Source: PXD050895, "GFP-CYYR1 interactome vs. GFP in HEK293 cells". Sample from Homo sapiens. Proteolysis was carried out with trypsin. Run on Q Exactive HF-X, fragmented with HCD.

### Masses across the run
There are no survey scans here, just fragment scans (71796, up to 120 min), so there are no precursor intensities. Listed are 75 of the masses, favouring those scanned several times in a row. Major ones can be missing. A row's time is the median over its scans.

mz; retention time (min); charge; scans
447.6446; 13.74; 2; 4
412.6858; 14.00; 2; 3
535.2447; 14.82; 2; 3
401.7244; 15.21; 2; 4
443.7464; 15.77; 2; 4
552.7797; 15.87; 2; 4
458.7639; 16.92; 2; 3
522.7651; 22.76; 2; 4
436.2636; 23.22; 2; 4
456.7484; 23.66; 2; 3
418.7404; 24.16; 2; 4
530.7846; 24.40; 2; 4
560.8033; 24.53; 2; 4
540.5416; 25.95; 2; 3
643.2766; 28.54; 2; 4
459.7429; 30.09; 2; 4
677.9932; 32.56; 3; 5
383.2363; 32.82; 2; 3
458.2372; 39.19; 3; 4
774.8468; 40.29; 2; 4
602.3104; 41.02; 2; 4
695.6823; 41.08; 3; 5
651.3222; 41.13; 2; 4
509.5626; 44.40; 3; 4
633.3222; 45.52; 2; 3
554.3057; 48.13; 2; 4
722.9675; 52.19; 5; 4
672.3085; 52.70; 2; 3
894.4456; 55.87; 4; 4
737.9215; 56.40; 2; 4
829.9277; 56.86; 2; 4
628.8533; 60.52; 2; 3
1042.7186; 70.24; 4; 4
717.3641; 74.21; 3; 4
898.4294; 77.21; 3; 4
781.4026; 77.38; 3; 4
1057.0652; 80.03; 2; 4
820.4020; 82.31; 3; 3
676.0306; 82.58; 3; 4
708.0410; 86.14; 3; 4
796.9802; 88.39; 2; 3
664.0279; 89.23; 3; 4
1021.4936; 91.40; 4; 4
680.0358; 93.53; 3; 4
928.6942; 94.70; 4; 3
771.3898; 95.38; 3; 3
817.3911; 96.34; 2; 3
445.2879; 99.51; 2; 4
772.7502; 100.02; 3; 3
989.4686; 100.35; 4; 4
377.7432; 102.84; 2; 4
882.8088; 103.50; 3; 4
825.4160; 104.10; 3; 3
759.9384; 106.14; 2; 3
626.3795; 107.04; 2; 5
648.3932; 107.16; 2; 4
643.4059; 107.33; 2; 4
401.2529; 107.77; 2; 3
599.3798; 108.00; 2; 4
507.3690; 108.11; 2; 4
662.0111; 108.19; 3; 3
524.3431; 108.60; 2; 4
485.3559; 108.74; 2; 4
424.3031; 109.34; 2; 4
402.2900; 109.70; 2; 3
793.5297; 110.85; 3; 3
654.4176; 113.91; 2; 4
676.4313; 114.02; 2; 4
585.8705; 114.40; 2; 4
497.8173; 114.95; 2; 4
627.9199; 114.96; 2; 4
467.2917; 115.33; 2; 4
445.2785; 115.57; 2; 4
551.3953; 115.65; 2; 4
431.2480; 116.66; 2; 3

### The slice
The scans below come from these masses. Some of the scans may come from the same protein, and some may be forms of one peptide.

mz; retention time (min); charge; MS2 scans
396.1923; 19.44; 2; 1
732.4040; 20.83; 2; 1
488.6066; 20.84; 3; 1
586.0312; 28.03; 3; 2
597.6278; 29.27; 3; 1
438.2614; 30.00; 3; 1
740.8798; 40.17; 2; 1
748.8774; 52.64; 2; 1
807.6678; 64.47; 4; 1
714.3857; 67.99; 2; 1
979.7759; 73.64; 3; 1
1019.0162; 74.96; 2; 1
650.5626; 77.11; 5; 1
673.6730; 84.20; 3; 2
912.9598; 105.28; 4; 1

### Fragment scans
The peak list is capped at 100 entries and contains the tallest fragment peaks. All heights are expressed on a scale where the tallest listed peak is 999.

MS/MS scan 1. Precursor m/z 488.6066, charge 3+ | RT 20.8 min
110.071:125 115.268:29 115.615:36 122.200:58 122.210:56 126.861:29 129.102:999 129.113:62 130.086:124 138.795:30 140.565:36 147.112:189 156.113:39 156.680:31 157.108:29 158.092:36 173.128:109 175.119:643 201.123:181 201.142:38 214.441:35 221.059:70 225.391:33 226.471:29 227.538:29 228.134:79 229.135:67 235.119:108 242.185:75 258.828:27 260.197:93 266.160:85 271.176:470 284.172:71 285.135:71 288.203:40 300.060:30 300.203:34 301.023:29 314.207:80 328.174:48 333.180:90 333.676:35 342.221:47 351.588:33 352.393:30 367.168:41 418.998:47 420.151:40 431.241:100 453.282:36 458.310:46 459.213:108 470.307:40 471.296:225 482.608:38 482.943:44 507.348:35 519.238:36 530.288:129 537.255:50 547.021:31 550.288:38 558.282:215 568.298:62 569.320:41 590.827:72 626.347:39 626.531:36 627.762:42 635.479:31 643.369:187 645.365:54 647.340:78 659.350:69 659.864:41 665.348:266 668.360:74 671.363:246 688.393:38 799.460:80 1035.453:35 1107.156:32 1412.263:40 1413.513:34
Candidates:
  RNGMVLKPHFHK (0.99)
Assigned peaks:
  110.07 imm H
  129.10 y1-H2O
  129.11 a1
  130.09 y1-NH3
  147.11 y1
  266.16 y2-H2O
  284.17 y2
  328.17 b3
  333.18 y5++
  431.24 y3
  459.21 b4
  482.61 parent-H2O+++
  482.94 parent-H2O+++ isotope
  530.29 a5
  550.29 y4-H2O
  558.28 b5
  568.30 y4
  590.83 b10++
  643.37 a6
  659.35 b11++
  665.35 y5
  671.36 b6
  799.46 b7

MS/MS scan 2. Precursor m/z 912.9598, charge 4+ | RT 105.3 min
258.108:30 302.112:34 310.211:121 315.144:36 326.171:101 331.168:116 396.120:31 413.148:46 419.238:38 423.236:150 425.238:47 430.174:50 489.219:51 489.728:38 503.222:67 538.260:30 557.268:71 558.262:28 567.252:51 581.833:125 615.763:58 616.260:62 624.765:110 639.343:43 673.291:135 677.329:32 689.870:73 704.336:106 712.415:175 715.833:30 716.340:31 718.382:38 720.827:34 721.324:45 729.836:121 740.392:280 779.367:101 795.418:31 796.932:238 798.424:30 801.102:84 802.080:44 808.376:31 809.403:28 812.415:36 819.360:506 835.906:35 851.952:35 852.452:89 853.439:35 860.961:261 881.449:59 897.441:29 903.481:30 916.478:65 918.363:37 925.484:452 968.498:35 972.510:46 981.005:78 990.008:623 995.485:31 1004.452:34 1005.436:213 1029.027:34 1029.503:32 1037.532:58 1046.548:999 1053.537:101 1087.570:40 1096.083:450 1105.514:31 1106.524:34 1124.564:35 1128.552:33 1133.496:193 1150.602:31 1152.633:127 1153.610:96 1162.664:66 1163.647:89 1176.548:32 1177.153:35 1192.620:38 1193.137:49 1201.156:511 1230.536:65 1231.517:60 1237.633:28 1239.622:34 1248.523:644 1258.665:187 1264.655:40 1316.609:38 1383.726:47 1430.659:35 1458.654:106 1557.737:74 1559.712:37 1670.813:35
Candidates:
  SSRPEFDWQDPLVLEEQLTTDEILIRDTFR (0.99)
Assigned peaks:
  258.11 internal EQ
  302.11 internal DW
  310.21 internal PLV
  315.14 internal WQ
  326.17 internal DPL
  331.17 b3
  423.24 y3
  425.24 internal DPLV
  430.17 internal DWQ
  503.22 b8++
  538.26 y4
  557.27 b5
  567.25 b9++
  581.83 y9++
  615.76 b10-H2O++
  616.26 b10-NH3++
  624.77 b10++
  639.34 y10++
  673.29 b11++
  677.33 y5-NH3
  689.87 y11++
  704.34 b6
  720.83 b12-H2O++
  721.32 b12-NH3++
  729.84 b12++
  740.39 y12++
  779.37 b13++
  796.93 y13++
  801.10 y20+++
  819.36 b7
  835.91 b14++
  851.95 y14-H2O++
  852.45 y14-NH3++
  860.96 y14++
  916.48 y15-H2O++
  925.48 y15++
  981.01 y16-H2O++
  990.01 y16++
  1005.44 b8
  1037.53 y17-H2O++
  1046.55 y17++
  1087.57 y18-NH3++
  1096.08 y18++
  1133.50 b9
  1152.63 y19++
  1162.66 y9
  1192.62 y20-NH3++
  1201.16 y20++
  1248.52 b10
  1258.67 y21++
  1430.66 a12
  1458.65 b12
  1557.74 b13
  1670.81 b14

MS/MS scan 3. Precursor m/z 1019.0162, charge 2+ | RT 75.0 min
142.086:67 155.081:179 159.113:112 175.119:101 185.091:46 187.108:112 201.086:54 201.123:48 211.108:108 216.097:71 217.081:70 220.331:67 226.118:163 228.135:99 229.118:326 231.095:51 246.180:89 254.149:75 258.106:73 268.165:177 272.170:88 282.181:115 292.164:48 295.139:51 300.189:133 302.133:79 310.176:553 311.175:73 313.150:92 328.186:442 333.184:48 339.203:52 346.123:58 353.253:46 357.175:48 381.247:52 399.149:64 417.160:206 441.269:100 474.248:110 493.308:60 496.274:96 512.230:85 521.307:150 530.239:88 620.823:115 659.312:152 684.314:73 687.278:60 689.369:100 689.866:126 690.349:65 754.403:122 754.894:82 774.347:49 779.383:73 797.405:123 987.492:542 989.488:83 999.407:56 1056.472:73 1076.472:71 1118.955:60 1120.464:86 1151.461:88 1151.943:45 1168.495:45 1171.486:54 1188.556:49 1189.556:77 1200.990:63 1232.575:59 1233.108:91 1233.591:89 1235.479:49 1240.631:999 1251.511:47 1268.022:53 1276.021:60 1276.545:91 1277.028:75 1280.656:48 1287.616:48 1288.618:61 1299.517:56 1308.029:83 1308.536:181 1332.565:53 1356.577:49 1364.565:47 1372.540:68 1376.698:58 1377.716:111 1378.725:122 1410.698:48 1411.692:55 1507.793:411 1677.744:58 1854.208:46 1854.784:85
Candidates:
  IDTEAPGLPGVPVTTDAMPR (0.90)
Assigned peaks:
  175.12 y1
  201.12 a2
  211.11 b2-H2O
  226.12 internal APG
  229.12 b2
  254.15 internal PGV
  268.17 internal PGL
  272.17 y2
  302.13 internal TEA
  339.20 internal APGL
  346.12 internal DTE
  417.16 internal DTEA
  474.25 y4
  512.23 b5-H2O
  521.31 internal PGLPGV
  530.24 b5
  620.82 y12++
  684.31 b7
  754.40 y15++
  774.35 y7-NH3
  779.38 b8-H2O
  797.41 b8
  987.49 y9
  1240.63 y12
  1507.79 y15

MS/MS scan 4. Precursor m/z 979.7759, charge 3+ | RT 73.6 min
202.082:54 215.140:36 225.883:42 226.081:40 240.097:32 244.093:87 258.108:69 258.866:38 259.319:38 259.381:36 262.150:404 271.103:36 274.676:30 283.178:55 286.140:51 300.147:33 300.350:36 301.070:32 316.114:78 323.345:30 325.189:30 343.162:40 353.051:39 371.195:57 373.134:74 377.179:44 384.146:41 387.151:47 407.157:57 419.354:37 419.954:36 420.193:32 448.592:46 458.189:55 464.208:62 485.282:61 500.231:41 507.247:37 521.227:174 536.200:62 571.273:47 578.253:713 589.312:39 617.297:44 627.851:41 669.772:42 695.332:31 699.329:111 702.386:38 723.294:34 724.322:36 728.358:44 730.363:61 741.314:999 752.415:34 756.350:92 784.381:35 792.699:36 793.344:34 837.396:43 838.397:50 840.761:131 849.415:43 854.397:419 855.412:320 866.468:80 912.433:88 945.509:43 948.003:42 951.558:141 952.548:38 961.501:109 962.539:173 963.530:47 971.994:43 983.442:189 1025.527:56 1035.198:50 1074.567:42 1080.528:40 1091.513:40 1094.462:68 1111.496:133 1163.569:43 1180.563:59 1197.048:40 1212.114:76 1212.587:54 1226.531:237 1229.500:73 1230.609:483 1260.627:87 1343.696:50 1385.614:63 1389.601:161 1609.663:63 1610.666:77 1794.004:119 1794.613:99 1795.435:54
Candidates:
  AALDEAQGVGLDSTGYYDQEIYGGSDSR (0.98)
Assigned peaks:
  202.08 internal GGS
  240.10 internal QE-H2O
  244.09 internal DQ
  258.11 internal QE
  262.15 y2
  286.14 internal GLD
  316.11 internal DEA
  371.20 b4
  373.13 internal DQE
  377.18 y3
  407.16 internal YDQ
  464.21 y4
  500.23 b5
  521.23 y5
  536.20 internal YDQE
  571.27 b6
  578.25 y6
  699.33 b7
  723.29 y7-H2O
  728.36 a8
  741.31 y7
  756.35 b8
  837.40 b9-H2O
  838.40 b9-NH3
  854.40 y8
  855.41 b9
  912.43 b10
  983.44 y9
  1025.53 b11
  1094.46 y10-NH3
  1111.50 y10
  1226.53 y11
  1389.60 y12
  1609.66 y14
  1610.67 y14 isotope

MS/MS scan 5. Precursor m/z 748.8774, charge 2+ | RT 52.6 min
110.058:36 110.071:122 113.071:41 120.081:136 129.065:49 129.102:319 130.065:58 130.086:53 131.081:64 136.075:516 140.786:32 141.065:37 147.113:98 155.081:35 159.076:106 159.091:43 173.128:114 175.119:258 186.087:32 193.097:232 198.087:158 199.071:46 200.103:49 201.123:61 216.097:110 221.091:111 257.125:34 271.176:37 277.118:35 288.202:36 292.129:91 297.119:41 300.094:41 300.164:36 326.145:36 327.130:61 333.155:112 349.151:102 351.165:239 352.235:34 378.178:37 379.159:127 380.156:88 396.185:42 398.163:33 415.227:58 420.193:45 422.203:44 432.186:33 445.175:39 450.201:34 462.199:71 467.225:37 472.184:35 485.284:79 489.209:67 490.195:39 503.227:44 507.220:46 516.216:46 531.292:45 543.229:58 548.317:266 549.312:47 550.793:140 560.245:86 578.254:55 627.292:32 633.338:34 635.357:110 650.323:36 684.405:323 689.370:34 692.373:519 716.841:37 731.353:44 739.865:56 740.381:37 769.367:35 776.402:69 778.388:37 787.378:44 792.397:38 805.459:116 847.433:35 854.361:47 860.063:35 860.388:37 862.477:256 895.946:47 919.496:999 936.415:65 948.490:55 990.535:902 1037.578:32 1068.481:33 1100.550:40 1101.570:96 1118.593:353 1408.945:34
Candidates:
  GTGYQAGGLGSPYLR (0.99)
Assigned peaks:
  129.07 internal AG
  131.08 a2
  136.08 imm Y
  141.07 b2-H2O
  159.08 b2
  175.12 y1
  186.09 internal AGG
  193.10 internal GY-CO
  198.09 b3-H2O
  200.10 internal QA
  216.10 b3
  221.09 internal GY
  257.13 internal QAG
  271.18 y2-NH3
  288.20 y2
  292.13 internal YQ
  349.15 internal GYQ
  351.17 a4
  379.16 b4
  489.21 b5-H2O
  490.20 b5-NH3
  507.22 b5
  531.29 y4-NH3
  548.32 y4
  550.79 y11-H2O++
  560.25 b6-H2O
  578.25 b6
  635.36 y5
  692.37 y6
  739.87 parent-H2O++
  787.38 b9-H2O
  805.46 y7
  862.48 y8
  919.50 y9
  990.54 y10
  1101.57 y11-NH3
  1118.59 y11

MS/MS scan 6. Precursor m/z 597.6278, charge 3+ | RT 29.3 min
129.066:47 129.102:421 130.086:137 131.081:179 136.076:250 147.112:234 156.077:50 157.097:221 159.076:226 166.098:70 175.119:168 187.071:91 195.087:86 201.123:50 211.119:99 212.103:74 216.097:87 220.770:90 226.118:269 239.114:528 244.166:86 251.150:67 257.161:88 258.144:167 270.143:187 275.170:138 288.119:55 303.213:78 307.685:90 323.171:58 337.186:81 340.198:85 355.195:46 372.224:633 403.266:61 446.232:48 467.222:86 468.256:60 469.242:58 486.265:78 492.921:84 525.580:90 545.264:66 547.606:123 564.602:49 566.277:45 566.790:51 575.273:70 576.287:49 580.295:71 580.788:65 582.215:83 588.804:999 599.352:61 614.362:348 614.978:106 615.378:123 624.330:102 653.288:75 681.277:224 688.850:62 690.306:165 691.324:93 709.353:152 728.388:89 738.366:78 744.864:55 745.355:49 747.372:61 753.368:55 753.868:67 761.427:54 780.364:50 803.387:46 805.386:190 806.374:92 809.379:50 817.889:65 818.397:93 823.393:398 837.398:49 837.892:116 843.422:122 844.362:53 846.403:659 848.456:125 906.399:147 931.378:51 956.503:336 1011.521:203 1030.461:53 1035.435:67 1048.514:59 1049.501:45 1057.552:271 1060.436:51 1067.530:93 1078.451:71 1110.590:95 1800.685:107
Candidates:
  VGEEEHVYSFPNKQK (0.99)
Assigned peaks:
  129.10 a2
  130.09 y1-NH3
  136.08 imm Y
  147.11 y1
  157.10 b2
  257.16 y2-H2O
  258.14 a3
  275.17 y2
  307.69 y5++
  340.20 internal PNK
  403.27 y3
  468.26 internal PNKQ
  564.60 y14+++
  614.36 y5
  624.33 y10++
  653.29 a6
  681.28 b6
  688.85 y11++
  744.86 y12-NH3++
  753.37 y12++
  753.87 y12++ isotope
  761.43 y6
  809.38 y13-NH3++
  817.89 y13++
  818.40 y13++ isotope
  837.40 y14-H2O++
  837.89 y14-NH3++
  846.40 y14++
  848.46 y7
  1011.52 y8
  1030.46 b9
  1110.59 y9
Further peaks fit a co-eluting peptide: SAECIDEAAER/2 at m/z 597.26, with b2 159.08, y1 175.12, b3 288.12, y4 446.23, y5 575.27, y6 690.31, y7 803.39, y8 906.40, y9 1035.44

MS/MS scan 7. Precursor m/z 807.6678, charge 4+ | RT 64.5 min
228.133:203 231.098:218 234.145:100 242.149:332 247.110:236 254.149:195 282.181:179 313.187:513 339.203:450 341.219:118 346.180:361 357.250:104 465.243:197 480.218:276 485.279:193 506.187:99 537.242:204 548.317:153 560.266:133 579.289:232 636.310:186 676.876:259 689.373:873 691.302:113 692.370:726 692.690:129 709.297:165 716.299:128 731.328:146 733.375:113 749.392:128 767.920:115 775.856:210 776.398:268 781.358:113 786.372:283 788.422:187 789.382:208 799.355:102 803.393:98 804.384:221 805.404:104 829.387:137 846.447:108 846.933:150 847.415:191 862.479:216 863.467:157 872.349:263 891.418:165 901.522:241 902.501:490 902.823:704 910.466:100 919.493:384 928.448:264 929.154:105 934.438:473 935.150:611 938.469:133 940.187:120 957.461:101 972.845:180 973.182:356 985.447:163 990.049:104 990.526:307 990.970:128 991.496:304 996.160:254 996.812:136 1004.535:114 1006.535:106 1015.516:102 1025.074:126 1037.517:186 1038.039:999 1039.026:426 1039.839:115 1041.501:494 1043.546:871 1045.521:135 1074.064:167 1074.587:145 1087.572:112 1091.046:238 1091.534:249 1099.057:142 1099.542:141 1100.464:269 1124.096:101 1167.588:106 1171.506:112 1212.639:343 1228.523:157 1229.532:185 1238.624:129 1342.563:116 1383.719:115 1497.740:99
Against scan 5, the neutral mass is about 1730.90 Da heavier. Recurring here: scan 5's y4, y6, y8, y9 and y10.
Candidates:
  QGSYSPALPLQPLGGHKGTGYQAGGLGSPYLR (0.90)
Assigned peaks:
  228.13 internal LGG
  282.18 internal PAL
  339.20 internal PLQ
  506.19 b5-NH3
  548.32 y4
  691.30 b7
  692.37 y6
  776.40 y23+++
  786.37 b8-H2O
  788.42 y7-NH3
  804.38 b8
  846.45 y25+++
  862.48 y8
  902.50 y27+++
  919.49 y9
  938.47 y19++
  990.53 y10
  1043.55 y21++
  1099.06 y22-NH3++
  1212.64 y24++
Further peaks fit a co-eluting peptide: AMQDAEVSKSDIGEVILVGGM[+15.9949]TR/3 at m/z 808.07, with y4 480.22, y5 537.24, y6 636.31, y7 749.39

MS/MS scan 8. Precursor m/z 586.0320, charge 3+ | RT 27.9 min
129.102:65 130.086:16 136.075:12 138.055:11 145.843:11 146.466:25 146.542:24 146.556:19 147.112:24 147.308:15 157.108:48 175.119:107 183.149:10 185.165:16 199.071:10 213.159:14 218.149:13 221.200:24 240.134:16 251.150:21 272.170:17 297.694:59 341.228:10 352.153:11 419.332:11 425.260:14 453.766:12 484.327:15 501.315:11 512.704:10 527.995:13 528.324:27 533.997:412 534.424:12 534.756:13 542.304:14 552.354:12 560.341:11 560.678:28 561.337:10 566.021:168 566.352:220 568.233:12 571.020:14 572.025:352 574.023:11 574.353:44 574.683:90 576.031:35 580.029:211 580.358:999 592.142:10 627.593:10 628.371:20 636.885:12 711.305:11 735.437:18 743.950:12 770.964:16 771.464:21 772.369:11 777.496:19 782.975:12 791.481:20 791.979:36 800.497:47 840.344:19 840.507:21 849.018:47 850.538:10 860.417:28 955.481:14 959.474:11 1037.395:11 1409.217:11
Candidates:
  RIAPRPASGPIRPIVR (0.99)
Assigned peaks:
  157.11 y1-H2O
  175.12 y1
  185.17 internal IV-CO
  213.16 internal IV
  297.69 b5++
  341.23 b3
  425.26 b8++
  453.77 b9++
  484.33 y4
  534.00 y15+++
  580.03 parent-H2O+++
  580.36 parent-NH3+++
  628.37 b12-NH3++
  636.89 b12++
  735.44 y14-NH3++
  743.95 y14++
  782.98 b15-NH3++
  791.48 b15++
  791.98 y15-NH3++
  800.50 y15++

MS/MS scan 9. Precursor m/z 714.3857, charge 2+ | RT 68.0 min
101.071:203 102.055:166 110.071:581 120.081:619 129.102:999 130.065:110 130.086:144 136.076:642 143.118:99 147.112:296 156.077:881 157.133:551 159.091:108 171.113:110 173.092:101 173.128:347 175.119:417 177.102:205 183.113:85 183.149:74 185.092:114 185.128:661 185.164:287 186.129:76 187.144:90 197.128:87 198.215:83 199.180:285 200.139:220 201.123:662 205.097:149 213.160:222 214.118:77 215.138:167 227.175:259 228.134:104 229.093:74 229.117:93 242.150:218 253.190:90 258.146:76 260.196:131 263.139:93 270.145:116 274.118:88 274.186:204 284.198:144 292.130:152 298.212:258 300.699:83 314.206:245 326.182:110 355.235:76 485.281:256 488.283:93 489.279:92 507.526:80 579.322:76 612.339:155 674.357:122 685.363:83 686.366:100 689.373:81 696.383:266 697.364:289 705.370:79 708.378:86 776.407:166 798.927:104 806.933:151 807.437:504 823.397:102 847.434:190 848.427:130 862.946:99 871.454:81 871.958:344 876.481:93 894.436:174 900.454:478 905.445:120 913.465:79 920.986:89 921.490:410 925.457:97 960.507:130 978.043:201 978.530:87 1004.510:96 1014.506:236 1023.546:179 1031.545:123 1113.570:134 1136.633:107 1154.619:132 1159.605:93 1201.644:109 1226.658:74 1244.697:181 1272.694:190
Candidates:
  GFSLEELRVAGIH (0.70)
  other (0.30)
Assigned peaks:
  102.06 imm E
  110.07 imm H
  120.08 imm F
  156.08 y1
  177.10 a2
  205.10 b2
  274.12 b3-H2O
  292.13 b3
  326.18 y3
  612.34 y11++
  705.37 parent-H2O++
  1023.55 y9
  1031.55 b9
  1136.63 y10
  1159.61 b11
  1244.70 a12
  1272.69 b12

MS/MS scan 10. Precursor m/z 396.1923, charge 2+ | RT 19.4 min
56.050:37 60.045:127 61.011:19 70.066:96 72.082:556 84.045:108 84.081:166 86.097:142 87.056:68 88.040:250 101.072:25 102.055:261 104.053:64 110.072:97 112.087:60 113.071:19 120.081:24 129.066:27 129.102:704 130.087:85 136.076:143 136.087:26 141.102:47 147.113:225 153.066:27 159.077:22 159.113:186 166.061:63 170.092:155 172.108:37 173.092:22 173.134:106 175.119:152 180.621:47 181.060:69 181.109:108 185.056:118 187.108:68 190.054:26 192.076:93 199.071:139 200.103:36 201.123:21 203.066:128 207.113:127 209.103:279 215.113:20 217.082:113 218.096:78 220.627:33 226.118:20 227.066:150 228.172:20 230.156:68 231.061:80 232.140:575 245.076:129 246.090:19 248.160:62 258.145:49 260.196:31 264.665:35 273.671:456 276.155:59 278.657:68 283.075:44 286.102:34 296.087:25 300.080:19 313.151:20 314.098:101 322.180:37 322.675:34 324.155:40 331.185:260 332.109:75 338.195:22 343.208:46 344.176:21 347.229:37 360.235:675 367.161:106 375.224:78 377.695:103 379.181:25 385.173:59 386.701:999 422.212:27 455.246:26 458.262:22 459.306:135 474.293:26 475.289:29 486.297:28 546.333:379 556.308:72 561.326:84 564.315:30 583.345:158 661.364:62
Candidates:
  DDSVVEK (0.90)
Assigned peaks:
  60.05 imm S
  72.08 imm V
  84.05 imm E-H2O
  84.08 imm K-NH3
  88.04 a1
  102.06 imm E
  129.10 y1-H2O
  130.09 y1-NH3
  147.11 y1
  203.07 a2
  231.06 b2
  258.15 y2-H2O
  276.16 y2
  300.08 b3-H2O
  375.22 y3
  474.29 y4
  561.33 y5

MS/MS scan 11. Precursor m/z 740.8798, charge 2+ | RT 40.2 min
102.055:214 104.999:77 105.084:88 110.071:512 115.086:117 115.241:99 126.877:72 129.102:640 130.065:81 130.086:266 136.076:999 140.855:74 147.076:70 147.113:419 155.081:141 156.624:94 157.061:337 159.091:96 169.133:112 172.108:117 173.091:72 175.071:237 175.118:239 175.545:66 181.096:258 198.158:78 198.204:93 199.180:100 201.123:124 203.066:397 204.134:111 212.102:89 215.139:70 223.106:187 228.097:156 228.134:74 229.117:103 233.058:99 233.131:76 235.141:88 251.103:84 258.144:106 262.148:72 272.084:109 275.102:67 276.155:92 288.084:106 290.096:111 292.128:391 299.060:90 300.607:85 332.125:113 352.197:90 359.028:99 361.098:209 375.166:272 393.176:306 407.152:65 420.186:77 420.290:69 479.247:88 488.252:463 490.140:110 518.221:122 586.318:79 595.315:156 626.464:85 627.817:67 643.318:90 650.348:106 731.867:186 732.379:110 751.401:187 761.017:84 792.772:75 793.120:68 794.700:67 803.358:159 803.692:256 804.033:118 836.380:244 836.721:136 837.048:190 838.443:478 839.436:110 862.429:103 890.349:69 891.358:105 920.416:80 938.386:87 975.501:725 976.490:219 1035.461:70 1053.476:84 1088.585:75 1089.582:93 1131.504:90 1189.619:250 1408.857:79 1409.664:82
Candidates:
  YQTIHSTGFLASR (0.99)
Assigned peaks:
  110.07 imm H
  136.08 imm Y
  175.12 y1
  262.15 y2
  275.10 b2-NH3
  292.13 b2
  352.20 internal TIH
  375.17 b3-H2O
  393.18 b3
  479.25 y9-H2O++
  488.25 y9++
  586.32 y11-H2O++
  595.32 y11++
  643.32 b5
  650.35 y12-H2O++
  731.87 parent-H2O++
  732.38 parent-NH3++
  751.40 y7
  838.44 y8
  975.50 y9
  1088.59 y10
  1089.58 y10 isotope
  1189.62 y11

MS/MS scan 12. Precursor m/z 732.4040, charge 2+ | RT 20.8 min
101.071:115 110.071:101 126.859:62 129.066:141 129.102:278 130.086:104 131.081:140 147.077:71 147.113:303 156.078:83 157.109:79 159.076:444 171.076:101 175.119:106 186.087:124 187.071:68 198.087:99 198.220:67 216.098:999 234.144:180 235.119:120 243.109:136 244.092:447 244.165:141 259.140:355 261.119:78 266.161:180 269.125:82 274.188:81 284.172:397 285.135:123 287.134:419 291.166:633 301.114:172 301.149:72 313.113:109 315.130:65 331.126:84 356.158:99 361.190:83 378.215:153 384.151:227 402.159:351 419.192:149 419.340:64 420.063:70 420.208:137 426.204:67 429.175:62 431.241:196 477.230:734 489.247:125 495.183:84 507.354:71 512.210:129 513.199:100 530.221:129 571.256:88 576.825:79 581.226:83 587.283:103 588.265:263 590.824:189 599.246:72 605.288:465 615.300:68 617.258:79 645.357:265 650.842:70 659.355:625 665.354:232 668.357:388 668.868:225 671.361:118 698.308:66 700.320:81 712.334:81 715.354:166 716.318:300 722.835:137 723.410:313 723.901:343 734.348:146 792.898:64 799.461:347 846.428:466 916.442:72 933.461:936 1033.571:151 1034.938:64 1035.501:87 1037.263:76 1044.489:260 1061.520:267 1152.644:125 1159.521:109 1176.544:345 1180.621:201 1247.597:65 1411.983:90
Same neutral mass as scan 1, at another charge and at about the same time. Shared peaks include scan 1's b6, b7, b10++, b11++, y1, y2, y3 and y5.
Candidates:
  RNGMVLKPHFHK (0.65)
  other (0.35)
Assigned peaks:
  110.07 imm H
  129.10 y1-H2O
  130.09 y1-NH3
  147.11 y1
  266.16 y2-H2O
  284.17 y2
  431.24 y3
  590.82 b10++
  650.84 b11-NH3++
  659.36 b11++
  665.35 y5
  671.36 b6
  799.46 b7
  1033.57 b9

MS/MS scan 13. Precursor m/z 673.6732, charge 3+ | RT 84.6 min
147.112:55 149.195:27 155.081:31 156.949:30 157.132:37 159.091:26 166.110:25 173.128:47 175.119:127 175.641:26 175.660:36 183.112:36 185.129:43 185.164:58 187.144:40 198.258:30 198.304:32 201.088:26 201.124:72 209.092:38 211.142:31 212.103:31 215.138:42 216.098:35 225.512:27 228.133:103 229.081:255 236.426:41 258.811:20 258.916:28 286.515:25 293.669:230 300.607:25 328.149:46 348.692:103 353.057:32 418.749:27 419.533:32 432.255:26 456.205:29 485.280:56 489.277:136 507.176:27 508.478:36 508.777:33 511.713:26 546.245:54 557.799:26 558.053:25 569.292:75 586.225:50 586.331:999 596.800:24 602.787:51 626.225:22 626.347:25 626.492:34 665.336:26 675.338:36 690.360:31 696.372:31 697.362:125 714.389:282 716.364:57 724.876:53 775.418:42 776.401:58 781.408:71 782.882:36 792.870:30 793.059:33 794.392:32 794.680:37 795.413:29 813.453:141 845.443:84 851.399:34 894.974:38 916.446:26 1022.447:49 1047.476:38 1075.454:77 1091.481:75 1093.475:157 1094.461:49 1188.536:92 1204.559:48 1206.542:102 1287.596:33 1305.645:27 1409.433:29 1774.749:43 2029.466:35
Candidates:
  TEFDVAVDELSLNPGKQ[+0.9840]R (0.55)
  other (0.45)
Assigned peaks:
  175.12 y1
  293.67 y5++
  432.26 y3
  489.28 y4
  586.33 y5
  714.39 y13++
  813.45 y7
  894.97 y16++
  1188.54 b11-H2O
  1206.54 b11

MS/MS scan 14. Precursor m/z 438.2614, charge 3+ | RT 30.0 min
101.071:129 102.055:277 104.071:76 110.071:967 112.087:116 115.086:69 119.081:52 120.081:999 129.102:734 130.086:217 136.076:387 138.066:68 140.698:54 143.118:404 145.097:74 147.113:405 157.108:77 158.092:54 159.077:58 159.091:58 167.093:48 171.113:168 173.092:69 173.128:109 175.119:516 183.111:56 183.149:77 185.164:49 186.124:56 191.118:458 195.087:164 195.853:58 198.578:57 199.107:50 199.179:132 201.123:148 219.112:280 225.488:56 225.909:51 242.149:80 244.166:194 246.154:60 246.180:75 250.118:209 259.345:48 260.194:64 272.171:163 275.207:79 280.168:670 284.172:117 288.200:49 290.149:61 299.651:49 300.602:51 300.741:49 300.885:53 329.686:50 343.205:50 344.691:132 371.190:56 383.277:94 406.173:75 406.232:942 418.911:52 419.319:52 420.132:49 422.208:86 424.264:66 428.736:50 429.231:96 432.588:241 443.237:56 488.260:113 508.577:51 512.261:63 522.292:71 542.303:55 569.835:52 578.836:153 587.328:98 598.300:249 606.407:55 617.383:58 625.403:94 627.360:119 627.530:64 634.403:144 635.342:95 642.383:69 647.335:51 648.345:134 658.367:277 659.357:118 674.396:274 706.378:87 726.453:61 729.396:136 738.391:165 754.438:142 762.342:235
Candidates:
  RIILEEVRER (0.99)
Assigned peaks:
  102.06 imm E
  112.09 imm R-NH3
  157.11 y1-H2O
  158.09 y1-NH3
  175.12 y1
  280.17 y4++
  344.69 y5++
  383.28 b3
  432.59 parent-NH3+++
  443.24 y3-NH3
  522.29 y8++
  542.30 y4-NH3
  569.84 b9++
  578.84 y9++
  625.40 b5
  726.45 a6
  754.44 b6

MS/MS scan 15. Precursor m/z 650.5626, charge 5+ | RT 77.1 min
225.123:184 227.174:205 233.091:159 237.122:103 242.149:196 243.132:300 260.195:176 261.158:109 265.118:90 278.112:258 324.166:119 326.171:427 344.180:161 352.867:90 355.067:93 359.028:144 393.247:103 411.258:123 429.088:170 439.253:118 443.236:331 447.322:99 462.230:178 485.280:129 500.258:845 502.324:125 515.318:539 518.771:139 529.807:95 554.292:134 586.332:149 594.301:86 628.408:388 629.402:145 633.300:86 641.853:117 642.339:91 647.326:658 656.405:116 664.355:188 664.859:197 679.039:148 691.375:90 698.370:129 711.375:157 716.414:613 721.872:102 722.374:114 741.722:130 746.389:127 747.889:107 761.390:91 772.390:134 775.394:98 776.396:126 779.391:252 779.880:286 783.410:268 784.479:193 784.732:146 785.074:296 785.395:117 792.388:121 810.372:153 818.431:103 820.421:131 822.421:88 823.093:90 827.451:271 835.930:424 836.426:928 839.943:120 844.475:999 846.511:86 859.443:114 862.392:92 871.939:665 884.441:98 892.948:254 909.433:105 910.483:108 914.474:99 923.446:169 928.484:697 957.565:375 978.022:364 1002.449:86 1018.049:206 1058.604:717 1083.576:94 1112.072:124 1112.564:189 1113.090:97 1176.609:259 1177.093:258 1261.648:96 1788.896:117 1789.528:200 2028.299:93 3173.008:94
Candidates:
  ILLANRNEVFHREIISEMGELGVLGPTIK (0.90)
Assigned peaks:
  227.17 b2
  260.20 y2
  515.32 y5
  628.41 y6
  679.04 b17+++
  741.72 b19+++
  784.48 y8
  784.73 b20+++
  785.07 b20+++ isotope
  822.42 b21+++
  844.48 b14-H2O++
  1018.05 b17++
  1083.58 b18++
  1112.07 b19++
  1112.56 b19++ isotope
  1176.61 b20++
  1261.65 b22++

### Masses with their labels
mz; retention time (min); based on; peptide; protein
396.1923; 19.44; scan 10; DDSVVEK; LETM1 (or a close relative)
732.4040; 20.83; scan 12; RNGMVLKPHFHK (uncertain); RPL13, if the peptide is right
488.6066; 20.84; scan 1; RNGMVLKPHFHK; RPL13
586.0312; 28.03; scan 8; RIAPRPASGPIRPIVR; RPL13
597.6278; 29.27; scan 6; VGEEEHVYSFPNKQK; PXN
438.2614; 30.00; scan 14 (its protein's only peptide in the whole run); RIILEEVRER; PIGA (rests on one peptide)
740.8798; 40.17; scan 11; YQTIHSTGFLASR; C15orf39
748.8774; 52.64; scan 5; GTGYQAGGLGSPYLR; C15orf39
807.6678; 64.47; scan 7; QGSYSPALPLQPLGGHKGTGYQAGGLGSPYLR; C15orf39
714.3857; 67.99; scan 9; GFSLEELRVAGIH (uncertain); RPL13, if the peptide is right
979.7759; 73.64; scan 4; AALDEAQGVGLDSTGYYDQEIYGGSDSR; SF3B1
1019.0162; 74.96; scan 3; IDTEAPGLPGVPVTTDAMPR; C15orf39
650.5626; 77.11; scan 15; ILLANRNEVFHREIISEMGELGVLGPTIK; GCDH
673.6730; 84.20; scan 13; TEFDVAVDELSLNPGKQ[+0.9840]R (uncertain); HK2, if the peptide is right
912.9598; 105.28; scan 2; SSRPEFDWQDPLVLEEQLTTDEILIRDTFR; GCDH

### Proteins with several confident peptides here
- Scans 1 and 8: 2 peptides of Large ribosomal subunit protein eL13 (RPL13, P26373). These scans cover residues 5-16 and 45-60 of its 211 residues. Scans 9 and 12 may belong here too.
- Scans 2 and 15: 2 peptides of Glutaryl-CoA dehydrogenase, mitochondrial (GCDH, Q92947). These scans cover residues 43-72 and 83-111 of its 438 residues.
- Scans 3, 5, 7 and 11: 4 peptides of Uncharacterized protein C15orf39 (C15orf39, Q6ZRI6). These scans cover residues 217-229, 295-326 and 621-640 of its 1047 residues.